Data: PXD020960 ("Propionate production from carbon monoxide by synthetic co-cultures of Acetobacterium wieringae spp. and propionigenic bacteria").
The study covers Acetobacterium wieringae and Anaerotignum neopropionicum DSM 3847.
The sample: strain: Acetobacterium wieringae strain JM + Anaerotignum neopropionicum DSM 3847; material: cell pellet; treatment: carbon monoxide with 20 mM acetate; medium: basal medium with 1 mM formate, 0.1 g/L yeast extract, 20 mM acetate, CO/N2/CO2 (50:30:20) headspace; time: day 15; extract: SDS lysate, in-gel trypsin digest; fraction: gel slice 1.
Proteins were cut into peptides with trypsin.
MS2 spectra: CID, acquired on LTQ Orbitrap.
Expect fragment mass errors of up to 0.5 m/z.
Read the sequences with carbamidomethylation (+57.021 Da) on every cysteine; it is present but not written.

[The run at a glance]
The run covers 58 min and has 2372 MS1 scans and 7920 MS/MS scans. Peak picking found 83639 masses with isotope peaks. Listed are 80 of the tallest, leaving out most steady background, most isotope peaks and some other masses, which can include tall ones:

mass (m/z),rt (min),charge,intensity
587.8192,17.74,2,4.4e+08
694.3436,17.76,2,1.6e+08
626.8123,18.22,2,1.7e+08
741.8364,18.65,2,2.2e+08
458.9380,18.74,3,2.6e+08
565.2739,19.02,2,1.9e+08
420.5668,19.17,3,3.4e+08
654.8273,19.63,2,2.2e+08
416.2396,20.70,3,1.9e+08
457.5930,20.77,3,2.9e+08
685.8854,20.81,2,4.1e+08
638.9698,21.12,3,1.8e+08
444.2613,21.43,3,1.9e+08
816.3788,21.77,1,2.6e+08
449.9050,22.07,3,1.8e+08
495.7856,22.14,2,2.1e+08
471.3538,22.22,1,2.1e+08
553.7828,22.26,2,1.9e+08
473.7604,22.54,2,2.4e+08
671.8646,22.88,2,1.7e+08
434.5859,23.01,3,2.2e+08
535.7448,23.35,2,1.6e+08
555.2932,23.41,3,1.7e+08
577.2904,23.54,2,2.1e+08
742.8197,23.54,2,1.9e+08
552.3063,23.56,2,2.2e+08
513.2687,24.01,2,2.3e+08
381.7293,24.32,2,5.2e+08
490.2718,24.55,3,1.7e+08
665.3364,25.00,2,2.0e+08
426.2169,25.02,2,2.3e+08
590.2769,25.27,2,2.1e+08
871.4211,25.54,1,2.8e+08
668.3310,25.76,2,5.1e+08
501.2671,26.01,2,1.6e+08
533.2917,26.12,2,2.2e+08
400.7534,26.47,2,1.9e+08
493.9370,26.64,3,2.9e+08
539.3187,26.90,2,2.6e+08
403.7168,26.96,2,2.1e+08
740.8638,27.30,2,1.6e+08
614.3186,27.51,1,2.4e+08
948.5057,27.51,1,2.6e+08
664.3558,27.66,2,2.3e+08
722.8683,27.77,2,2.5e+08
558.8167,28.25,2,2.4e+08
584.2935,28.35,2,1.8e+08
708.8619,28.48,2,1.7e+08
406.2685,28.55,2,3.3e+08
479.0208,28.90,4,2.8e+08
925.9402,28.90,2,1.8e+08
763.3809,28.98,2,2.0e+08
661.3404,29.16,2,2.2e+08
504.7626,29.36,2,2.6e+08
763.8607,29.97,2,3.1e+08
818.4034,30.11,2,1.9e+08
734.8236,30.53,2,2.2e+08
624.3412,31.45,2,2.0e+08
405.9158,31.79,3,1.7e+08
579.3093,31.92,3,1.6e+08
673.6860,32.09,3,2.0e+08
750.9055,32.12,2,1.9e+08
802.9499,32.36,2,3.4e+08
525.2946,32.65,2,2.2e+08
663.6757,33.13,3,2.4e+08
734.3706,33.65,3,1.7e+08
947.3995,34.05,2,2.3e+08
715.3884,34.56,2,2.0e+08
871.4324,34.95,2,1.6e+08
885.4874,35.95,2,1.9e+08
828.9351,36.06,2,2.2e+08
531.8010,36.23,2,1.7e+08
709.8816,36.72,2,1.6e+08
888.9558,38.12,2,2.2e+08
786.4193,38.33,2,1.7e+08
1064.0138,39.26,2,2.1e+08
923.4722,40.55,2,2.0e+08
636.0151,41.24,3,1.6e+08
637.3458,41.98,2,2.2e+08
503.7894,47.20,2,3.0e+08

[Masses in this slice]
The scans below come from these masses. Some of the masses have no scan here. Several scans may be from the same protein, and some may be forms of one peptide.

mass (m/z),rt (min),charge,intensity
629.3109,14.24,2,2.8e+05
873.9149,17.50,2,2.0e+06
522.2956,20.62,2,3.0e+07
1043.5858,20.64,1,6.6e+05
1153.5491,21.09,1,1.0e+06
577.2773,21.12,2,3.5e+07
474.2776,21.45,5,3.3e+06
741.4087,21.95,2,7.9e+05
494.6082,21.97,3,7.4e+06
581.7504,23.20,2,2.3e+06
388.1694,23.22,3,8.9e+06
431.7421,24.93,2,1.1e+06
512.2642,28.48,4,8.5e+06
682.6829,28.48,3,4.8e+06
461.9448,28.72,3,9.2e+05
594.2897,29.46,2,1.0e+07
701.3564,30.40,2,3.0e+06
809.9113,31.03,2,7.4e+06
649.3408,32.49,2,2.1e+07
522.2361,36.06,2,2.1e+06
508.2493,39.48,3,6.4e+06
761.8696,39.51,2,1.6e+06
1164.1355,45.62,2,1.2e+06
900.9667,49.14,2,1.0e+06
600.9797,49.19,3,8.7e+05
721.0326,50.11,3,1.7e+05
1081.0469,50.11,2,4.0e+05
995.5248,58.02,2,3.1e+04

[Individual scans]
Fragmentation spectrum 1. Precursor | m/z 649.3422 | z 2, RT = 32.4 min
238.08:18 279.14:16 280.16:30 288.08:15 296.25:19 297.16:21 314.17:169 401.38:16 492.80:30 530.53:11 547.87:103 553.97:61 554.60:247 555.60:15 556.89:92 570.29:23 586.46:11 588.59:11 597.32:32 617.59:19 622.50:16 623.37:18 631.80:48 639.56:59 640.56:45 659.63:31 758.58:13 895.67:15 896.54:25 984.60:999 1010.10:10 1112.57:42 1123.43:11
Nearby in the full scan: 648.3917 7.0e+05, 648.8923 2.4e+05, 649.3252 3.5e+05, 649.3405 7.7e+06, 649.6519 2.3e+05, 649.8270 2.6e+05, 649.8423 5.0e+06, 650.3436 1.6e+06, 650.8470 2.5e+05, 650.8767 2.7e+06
Proposed peptides:
1) NAQPEVEELLR [near certain, 99%]
Peaks accounted for:
- b3-NH3, 297.16
- b3, 314.17
- y3, 401.38
- y8^2, 492.80
- y9-H2O^2, 547.87
- y9^2, 556.89
- b6, 639.56
- y5, 659.63
- y8, 984.60
- y9, 1112.57

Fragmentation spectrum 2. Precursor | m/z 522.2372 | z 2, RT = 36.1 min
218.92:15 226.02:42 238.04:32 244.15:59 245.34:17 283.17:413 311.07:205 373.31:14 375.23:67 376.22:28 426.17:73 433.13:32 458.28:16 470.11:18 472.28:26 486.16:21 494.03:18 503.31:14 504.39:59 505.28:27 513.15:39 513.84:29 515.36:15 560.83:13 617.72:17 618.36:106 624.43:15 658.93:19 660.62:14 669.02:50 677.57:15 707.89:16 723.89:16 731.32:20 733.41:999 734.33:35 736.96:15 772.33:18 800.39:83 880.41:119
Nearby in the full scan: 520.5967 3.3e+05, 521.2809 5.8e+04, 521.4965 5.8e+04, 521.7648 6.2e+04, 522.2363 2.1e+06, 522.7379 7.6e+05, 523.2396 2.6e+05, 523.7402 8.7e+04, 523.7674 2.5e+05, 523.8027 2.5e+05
Proposed peptides:
1) YFDGWMPK [near certain, 99%]
Peaks accounted for:
- y2, 244.15
- a2, 283.17
- b2, 311.07
- y3, 375.23
- b3, 426.17
- precursor-H2O^2, 513.15
- y5, 618.36
- y6, 733.41
- y6 M+1, 734.33
- b6, 800.39
- y7, 880.41

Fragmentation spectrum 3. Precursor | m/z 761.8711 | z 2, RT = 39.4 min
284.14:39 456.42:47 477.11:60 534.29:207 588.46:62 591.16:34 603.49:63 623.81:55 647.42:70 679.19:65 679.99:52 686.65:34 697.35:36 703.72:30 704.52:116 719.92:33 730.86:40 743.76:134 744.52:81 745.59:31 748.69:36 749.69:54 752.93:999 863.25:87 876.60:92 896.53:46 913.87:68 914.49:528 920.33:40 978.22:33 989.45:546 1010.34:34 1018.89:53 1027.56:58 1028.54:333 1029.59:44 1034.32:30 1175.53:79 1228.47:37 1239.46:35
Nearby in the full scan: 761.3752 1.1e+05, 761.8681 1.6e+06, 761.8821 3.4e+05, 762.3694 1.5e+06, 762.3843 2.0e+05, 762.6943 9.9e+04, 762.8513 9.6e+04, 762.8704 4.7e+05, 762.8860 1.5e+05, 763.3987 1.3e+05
Proposed peptides:
1) EFAFNPITFGDHK [near certain, 99%]
Peaks accounted for:
- y2, 284.14
- y4, 456.42
- y10^2, 588.46
- y5, 603.49
- y11^2, 623.81
- y12^2, 697.35
- y6, 704.52
- precursor-H2O^2, 752.93
- y8-H2O, 896.53
- y8, 914.49
- y9, 1028.54
- y9 M+1, 1029.59
- y10, 1175.53
- b11, 1239.46

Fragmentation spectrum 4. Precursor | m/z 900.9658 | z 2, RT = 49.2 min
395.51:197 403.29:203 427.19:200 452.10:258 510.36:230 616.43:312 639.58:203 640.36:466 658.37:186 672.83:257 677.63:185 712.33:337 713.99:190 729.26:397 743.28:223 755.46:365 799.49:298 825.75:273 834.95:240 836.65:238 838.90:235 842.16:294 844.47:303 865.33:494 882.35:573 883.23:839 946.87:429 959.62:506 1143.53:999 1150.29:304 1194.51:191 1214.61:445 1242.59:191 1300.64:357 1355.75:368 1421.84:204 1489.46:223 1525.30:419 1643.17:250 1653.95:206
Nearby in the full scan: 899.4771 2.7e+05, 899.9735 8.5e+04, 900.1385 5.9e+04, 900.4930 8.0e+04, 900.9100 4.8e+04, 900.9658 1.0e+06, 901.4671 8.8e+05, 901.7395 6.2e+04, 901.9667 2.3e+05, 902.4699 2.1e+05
Proposed peptides:
1) IADDTAAALDDIVAGIEK [very likely, 90%]
Peaks accounted for:
- y6, 616.43
- b7-H2O, 640.36
- b7, 658.37
- b8 or y7, 729.26
- b9, 842.16
- y8, 844.47
- y9, 959.62
- y11, 1143.53
- y12, 1214.61
- b14, 1355.75

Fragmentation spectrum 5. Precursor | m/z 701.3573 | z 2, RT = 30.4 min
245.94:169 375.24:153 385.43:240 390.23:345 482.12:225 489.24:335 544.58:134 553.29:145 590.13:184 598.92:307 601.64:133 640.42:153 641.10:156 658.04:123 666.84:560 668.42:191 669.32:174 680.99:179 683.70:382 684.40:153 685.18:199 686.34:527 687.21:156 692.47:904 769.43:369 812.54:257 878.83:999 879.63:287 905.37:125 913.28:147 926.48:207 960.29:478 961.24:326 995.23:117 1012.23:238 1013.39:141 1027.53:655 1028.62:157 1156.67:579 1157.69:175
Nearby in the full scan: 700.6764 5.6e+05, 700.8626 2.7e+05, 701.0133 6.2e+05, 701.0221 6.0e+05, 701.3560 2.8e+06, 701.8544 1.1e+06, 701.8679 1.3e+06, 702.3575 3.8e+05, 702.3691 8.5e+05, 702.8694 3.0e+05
Proposed peptides:
1) NMETNIPIVGDAK [near certain, 99%]
Peaks accounted for:
- b2, 245.94
- b3, 375.24
- y4, 390.23
- y5, 489.24
- b5, 590.13
- b6-H2O, 685.18
- precursor-H2O^2, 692.47
- y8, 812.54
- b8, 913.28
- y9, 926.48
- y10, 1027.53
- y10 M+1, 1028.62
- y11, 1156.67
- y11 M+1, 1157.69

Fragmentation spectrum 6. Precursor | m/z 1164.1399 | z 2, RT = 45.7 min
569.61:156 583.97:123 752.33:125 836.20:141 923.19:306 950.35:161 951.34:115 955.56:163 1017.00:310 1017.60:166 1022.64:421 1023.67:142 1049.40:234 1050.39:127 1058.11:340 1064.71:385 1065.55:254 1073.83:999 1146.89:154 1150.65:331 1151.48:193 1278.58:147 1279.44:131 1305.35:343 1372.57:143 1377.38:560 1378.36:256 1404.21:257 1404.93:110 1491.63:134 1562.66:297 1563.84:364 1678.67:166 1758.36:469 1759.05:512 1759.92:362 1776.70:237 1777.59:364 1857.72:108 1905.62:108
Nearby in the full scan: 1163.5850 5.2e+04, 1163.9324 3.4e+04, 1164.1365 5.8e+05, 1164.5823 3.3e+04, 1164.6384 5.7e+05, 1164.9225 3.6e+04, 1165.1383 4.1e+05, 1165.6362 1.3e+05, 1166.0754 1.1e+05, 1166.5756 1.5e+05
Proposed peptides:
1) VLEKVPSAVVQQVNADVQQLY [near certain, 99%]
Peaks accounted for:
- y7, 836.20
- b9, 923.19
- y8, 950.35
- y8 M+1, 951.34
- b19^2, 1017.00
- b10, 1022.64
- b10 M+1, 1023.67
- y9, 1049.40
- y9 M+1, 1050.39
- y19^2, 1058.11
- b11, 1150.65
- b11 M+1, 1151.48
- b12, 1278.58
- b12 M+1, 1279.44
- y11, 1305.35
- b13, 1377.38
- b13 M+1, 1378.36
- y12, 1404.21
- b14, 1491.63
- b15, 1562.66
- b17, 1776.70
- y17, 1857.72

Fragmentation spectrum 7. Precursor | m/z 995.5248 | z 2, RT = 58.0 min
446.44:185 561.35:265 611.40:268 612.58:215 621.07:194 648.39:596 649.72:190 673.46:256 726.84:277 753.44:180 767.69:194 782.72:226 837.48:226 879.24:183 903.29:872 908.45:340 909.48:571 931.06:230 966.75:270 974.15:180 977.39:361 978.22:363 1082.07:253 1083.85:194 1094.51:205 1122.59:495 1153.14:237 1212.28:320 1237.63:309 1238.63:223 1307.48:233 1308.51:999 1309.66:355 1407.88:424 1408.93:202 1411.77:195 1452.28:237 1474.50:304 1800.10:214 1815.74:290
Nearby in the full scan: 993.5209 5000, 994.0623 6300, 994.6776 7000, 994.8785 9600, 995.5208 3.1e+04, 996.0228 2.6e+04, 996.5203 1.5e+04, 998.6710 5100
Proposed peptides:
1) NAIGNLVADTIM[+15.9949]LSDSAIR [near certain, 99%]
Peaks accounted for:
- y4, 446.44
- y5, 561.35
- y6, 648.39
- b8, 753.44
- y16-H2O^2, 837.48
- y17^2, 903.29
- y8, 908.45
- y10, 1122.59
- y11, 1237.63
- y11 M+1, 1238.63
- y12, 1308.51
- y12 M+1, 1309.66
- y13, 1407.88
- y13 M+1, 1408.93
- b14-H2O, 1411.77

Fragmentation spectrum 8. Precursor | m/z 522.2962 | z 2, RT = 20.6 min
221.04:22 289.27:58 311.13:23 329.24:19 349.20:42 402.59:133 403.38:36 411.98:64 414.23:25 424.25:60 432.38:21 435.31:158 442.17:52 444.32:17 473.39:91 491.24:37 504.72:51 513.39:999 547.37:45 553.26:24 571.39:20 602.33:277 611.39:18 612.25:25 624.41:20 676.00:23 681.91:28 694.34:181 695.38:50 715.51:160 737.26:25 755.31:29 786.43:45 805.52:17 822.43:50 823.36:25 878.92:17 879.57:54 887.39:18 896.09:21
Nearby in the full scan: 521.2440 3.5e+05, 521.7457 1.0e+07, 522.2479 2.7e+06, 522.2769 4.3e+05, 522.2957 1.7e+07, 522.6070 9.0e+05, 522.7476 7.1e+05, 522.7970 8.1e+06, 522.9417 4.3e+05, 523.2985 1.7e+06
Proposed peptides:
1) VGTAIEAINR [near certain, 99%]
Peaks accounted for:
- y2, 289.27
- b4-H2O, 311.13
- b4, 329.24
- y3, 402.59
- b5-H2O, 424.25
- y8-H2O^2, 435.31
- b5, 442.17
- y4, 473.39
- precursor-H2O^2, 513.39
- b6-H2O, 553.26
- b6, 571.39
- y5, 602.33
- b7-H2O, 624.41
- y6, 715.51
- b8, 755.31
- y7, 786.43

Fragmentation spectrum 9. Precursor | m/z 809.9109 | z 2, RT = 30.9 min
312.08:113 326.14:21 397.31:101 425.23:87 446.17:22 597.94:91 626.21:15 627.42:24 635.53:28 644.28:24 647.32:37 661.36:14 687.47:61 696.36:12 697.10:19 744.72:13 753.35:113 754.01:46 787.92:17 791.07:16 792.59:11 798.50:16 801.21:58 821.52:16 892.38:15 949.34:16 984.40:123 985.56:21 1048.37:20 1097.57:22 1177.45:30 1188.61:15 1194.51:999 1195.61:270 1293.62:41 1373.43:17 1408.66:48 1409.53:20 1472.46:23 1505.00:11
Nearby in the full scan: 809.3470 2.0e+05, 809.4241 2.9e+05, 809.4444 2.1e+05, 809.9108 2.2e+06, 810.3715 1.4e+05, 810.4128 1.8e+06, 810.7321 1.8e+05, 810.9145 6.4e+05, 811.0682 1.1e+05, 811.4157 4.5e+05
Proposed peptides:
1) IPDVPIYCTENAVK [near certain, 99%]
Peaks accounted for:
- b3, 326.14
- a4, 397.31
- b4, 425.23
- y10^2, 597.94
- b6, 635.53
- y6-NH3, 644.28
- y11^2, 647.32
- y6, 661.36
- y13^2, 753.35
- b7, 798.50
- y8, 984.40
- y8 M+1, 985.56
- y9, 1097.57
- y10-NH3, 1177.45
- b10, 1188.61
- y10, 1194.51
- y10 M+1, 1195.61
- y11, 1293.62
- y12, 1408.66
- y12 M+1, 1409.53

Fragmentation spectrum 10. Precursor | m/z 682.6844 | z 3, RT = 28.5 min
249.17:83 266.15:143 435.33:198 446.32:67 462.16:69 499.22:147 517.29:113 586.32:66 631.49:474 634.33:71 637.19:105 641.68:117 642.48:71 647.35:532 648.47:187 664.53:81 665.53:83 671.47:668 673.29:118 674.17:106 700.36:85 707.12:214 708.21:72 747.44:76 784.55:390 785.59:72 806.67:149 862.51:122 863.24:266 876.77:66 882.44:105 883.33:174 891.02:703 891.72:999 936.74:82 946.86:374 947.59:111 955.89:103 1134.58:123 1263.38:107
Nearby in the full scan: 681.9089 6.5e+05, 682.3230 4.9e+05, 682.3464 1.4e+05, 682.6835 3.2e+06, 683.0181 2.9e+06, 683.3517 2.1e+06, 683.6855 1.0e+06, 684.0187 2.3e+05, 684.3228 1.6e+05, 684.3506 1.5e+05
Proposed peptides:
1) HQGPTLIQCQVHPDFIR [near certain, 99%]
Peaks accounted for:
- b2-NH3, 249.17
- b2, 266.15
- y3, 435.33
- y9^2, 586.32
- b6, 634.33
- y16^3, 637.19
- y5, 647.35
- y5 M+1, 648.47
- b12^2, 700.36
- y11^2, 707.12
- b7, 747.44
- y6, 784.55
- y6 M+1, 785.59
- b14^2, 806.67
- y14^2, 862.51
- y15-NH3^2 or y15-H2O^2, 882.44
- y15^2, 891.02
- b16^2, 936.74

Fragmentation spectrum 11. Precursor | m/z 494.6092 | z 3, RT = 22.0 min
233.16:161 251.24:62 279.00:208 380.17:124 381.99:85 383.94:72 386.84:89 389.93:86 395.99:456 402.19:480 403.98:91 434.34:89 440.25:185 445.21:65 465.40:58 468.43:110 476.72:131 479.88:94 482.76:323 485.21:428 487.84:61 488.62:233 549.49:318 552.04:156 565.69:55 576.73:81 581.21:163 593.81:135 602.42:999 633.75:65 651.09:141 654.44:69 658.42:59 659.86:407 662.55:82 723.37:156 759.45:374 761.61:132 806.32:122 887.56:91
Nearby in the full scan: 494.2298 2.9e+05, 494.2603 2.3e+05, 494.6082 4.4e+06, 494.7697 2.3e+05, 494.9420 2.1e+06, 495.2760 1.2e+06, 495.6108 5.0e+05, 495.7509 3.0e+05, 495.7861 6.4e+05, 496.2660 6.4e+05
Proposed peptides:
1) YDTSKKPLFQVR [near certain, 99%]
Peaks accounted for:
- a2, 251.24
- b2, 279.00
- b3, 380.17
- y3, 402.19
- precursor-H2O^3, 488.62
- y4, 549.49
- y9^2, 552.04
- y10^2, 602.42
- y11-H2O^2, 651.09
- b11^2, 654.44
- y11^2, 659.86
- b6, 723.37
- y6, 759.45
- y7, 887.56

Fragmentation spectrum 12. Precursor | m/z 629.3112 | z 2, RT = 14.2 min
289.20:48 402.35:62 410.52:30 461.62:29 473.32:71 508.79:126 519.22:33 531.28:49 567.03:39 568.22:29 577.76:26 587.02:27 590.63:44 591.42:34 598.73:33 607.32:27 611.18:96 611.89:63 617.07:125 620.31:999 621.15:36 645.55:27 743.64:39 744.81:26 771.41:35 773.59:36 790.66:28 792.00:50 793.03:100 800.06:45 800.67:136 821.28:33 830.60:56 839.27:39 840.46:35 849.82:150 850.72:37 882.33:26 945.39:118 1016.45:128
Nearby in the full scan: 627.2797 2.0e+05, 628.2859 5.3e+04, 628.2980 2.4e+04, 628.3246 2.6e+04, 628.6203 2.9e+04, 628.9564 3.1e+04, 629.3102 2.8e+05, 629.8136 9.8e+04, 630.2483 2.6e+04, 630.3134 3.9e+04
Proposed peptides:
1) QIADGQNEINR [near certain, 99%]
Peaks accounted for:
- y2, 289.20
- y3, 402.35
- y8^2, 473.32
- y9^2, 508.79
- y4, 531.28
- precursor-H2O^2, 620.31
- y5, 645.55
- y6, 773.59
- y7, 830.60
- b8-NH3, 839.27
- y8, 945.39
- y9, 1016.45

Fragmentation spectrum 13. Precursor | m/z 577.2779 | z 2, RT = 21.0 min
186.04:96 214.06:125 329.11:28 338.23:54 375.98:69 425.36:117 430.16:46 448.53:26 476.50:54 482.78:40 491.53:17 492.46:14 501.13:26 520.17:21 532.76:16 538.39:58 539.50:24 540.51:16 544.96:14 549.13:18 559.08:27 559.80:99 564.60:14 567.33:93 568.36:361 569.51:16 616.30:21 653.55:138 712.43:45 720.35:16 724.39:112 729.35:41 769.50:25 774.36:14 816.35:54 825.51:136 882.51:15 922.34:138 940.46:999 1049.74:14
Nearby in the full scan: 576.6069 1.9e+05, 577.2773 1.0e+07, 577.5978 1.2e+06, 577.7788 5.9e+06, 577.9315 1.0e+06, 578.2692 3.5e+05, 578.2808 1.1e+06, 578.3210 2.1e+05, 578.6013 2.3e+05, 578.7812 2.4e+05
Proposed peptides:
1) NVDTADLSYR [near certain, 99%]
Peaks accounted for:
- a2, 186.04
- b2, 214.06
- b3, 329.11
- y2, 338.23
- y3, 425.36
- b4, 430.16
- b5, 501.13
- y4, 538.39
- y4 M+1, 539.50
- precursor-H2O^2, 568.36
- b6, 616.30
- y5, 653.55
- b7-NH3, 712.43
- y6, 724.39
- b7, 729.35
- b8, 816.35
- y7, 825.51
- y8-H2O, 922.34
- y8, 940.46

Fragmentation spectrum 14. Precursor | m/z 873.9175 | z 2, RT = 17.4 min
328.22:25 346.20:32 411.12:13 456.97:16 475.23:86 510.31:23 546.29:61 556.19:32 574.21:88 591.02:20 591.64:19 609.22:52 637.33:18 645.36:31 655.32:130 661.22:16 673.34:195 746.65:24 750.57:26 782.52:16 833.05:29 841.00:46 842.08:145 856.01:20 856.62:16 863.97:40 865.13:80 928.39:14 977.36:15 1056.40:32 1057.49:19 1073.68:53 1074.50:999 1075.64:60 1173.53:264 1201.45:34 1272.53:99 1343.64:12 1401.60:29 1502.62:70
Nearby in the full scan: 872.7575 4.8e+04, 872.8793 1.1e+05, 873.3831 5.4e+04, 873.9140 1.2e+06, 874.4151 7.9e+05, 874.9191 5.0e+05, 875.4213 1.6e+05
Proposed peptides:
1) PM[+15.9949]TEVVPNTTDAAQEK [near certain, 99%]
Peaks accounted for:
- b3-H2O, 328.22
- b3, 346.20
- y4 or b4, 475.23
- y5, 546.29
- b5-H2O, 556.19
- b5, 574.21
- a6, 645.36
- b6-H2O, 655.32
- y6, 661.22
- b6, 673.34
- y10-H2O, 1056.40
- y10, 1074.50
- y10 M+1, 1075.64
- y11, 1173.53
- b11, 1201.45
- b12 or y12, 1272.53
- b13, 1343.64
- y13, 1401.60
- y14, 1502.62

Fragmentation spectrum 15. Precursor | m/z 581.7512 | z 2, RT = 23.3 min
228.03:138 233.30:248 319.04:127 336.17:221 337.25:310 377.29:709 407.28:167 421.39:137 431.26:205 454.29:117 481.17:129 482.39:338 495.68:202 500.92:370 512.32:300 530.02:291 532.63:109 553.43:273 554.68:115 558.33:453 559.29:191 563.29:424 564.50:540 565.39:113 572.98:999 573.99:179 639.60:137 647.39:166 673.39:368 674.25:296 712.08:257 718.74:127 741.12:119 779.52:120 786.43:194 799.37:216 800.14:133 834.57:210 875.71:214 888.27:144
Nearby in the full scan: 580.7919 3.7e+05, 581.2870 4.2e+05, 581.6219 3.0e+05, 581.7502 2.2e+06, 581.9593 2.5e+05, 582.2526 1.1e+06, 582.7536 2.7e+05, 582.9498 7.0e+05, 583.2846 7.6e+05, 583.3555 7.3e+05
Proposed peptides:
1) NDFIDHMDR [very likely, 95%]
Peaks accounted for:
- y5^2, 337.25
- b3, 377.29
- y3, 421.39
- y4, 558.33
- y4 M+1, 559.29
- precursor-H2O^2, 572.98
- y5, 673.39
- y6, 786.43

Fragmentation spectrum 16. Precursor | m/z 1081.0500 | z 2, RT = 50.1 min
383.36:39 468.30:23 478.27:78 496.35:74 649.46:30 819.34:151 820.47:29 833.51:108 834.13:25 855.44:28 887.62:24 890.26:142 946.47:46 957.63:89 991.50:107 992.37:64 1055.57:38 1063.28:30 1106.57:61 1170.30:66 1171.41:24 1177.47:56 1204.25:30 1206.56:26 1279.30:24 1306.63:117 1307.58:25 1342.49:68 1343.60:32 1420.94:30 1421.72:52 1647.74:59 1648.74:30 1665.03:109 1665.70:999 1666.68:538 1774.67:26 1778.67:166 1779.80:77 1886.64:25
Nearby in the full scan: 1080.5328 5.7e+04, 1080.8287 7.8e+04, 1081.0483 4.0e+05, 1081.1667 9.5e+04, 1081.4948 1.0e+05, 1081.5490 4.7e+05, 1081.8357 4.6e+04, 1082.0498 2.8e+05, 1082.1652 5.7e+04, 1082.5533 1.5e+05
Proposed peptides:
1) TPAILPFDEADGDGLNFLAGK [near certain, 99%]
Peaks accounted for:
- b4, 383.36
- a5, 468.30
- b5-H2O, 478.27
- y6, 649.46
- y8, 819.34
- y8 M+1, 820.47
- y16^2, 833.51
- b8, 855.44
- y17^2, 890.26
- y18^2, 946.47
- y10, 991.50
- y10 M+1, 992.37
- b10, 1055.57
- y11, 1106.57
- b11, 1170.30
- b11 M+1, 1171.41
- y12, 1177.47
- y13, 1306.63
- y13 M+1, 1307.58
- b13, 1342.49
- b13 M+1, 1343.60
- y14, 1421.72
- y16-H2O, 1647.74
- y16, 1665.70
- y16 M+1, 1666.68
- y17, 1778.67
- y17 M+1, 1779.80

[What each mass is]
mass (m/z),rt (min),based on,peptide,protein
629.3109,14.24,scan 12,QIADGQNEINR,V-type ATP synthase subunit I (A0A136WDI5)
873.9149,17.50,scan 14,PM[+15.9949]TEVVPNTTDAAQEK,Desulfoferrodoxin (A0ABY6HCI9)
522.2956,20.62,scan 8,VGTAIEAINR,V-type ATP synthase subunit I (A0A136WDI5)
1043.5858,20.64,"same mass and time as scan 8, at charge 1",VGTAIEAINR,V-type ATP synthase subunit I (A0A136WDI5)
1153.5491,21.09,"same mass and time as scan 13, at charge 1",NVDTADLSYR,V-type ATP synthase subunit I (A0A136WDI5)
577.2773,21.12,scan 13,NVDTADLSYR,V-type ATP synthase subunit I (A0A136WDI5)
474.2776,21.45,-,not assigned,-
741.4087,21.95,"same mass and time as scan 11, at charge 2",YDTSKKPLFQVR,V-type ATP synthase subunit I (A0A136WDI5)
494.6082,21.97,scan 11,YDTSKKPLFQVR,V-type ATP synthase subunit I (A0A136WDI5)
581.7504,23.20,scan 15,NDFIDHMDR,V-type ATP synthase subunit I (A0A136WDI5)
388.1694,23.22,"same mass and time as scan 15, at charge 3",NDFIDHMDR,V-type ATP synthase subunit I (A0A136WDI5)
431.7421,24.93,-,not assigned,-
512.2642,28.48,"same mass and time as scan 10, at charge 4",HQGPTLIQCQVHPDFIR,Acetolactate synthase (A0A1F2PI33)
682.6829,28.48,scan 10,HQGPTLIQCQVHPDFIR,Acetolactate synthase (A0A1F2PI33)
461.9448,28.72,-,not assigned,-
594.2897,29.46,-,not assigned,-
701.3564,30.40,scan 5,NMETNIPIVGDAK,Acetolactate synthase (A0A1F2PI33)
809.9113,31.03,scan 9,IPDVPIYCTENAVK,norV
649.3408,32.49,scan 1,NAQPEVEELLR,V-type ATP synthase subunit I (A0A136WDI5)
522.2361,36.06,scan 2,YFDGWMPK,V-type ATP synthase subunit I (A0A136WDI5)
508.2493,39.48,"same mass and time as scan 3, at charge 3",EFAFNPITFGDHK,V-type ATP synthase subunit I (A0A136WDI5)
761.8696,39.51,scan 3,EFAFNPITFGDHK,V-type ATP synthase subunit I (A0A136WDI5)
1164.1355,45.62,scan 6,VLEKVPSAVVQQVNADVQQLY,V-type ATP synthase subunit I (A0A136WDI5)
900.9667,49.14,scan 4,IADDTAAALDDIVAGIEK,HAMP domain-containing protein (A0A5D0WK57)
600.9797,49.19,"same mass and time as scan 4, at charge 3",IADDTAAALDDIVAGIEK,HAMP domain-containing protein (A0A5D0WK57)
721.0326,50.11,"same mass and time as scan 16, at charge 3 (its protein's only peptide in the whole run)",TPAILPFDEADGDGLNFLAGK,pgi (rests on one peptide)
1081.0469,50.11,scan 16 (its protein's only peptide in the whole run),TPAILPFDEADGDGLNFLAGK,pgi (rests on one peptide)
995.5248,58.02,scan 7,NAIGNLVADTIM[+15.9949]LSDSAIR,HAMP domain-containing protein (A0A5D0WK57)

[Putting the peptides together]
- Scans 1, 2, 3, 6, 8, 11, 12, 13 and 15: 9 peptides of V-type ATP synthase subunit I (CLNEO_23330, A0A136WDI5, Anaerotignum neopropionicum). These scans cover residues 75-96, 102-110, 118-138, 184-204, 223-235 and 301-319 of its 671 residues.
- Scans 4 and 7: 2 peptides of HAMP domain-containing protein (FXB42_10260, A0A5D0WK57, Acetobacterium wieringae). These scans cover residues 415-433 and 947-964 of its 1069 residues.
- Scans 5 and 10: 2 peptides of Acetolactate synthase (ilvB_2, A0A1F2PI33, Acetobacterium wieringae). These scans cover residues 311-323 and 531-547 of its 548 residues.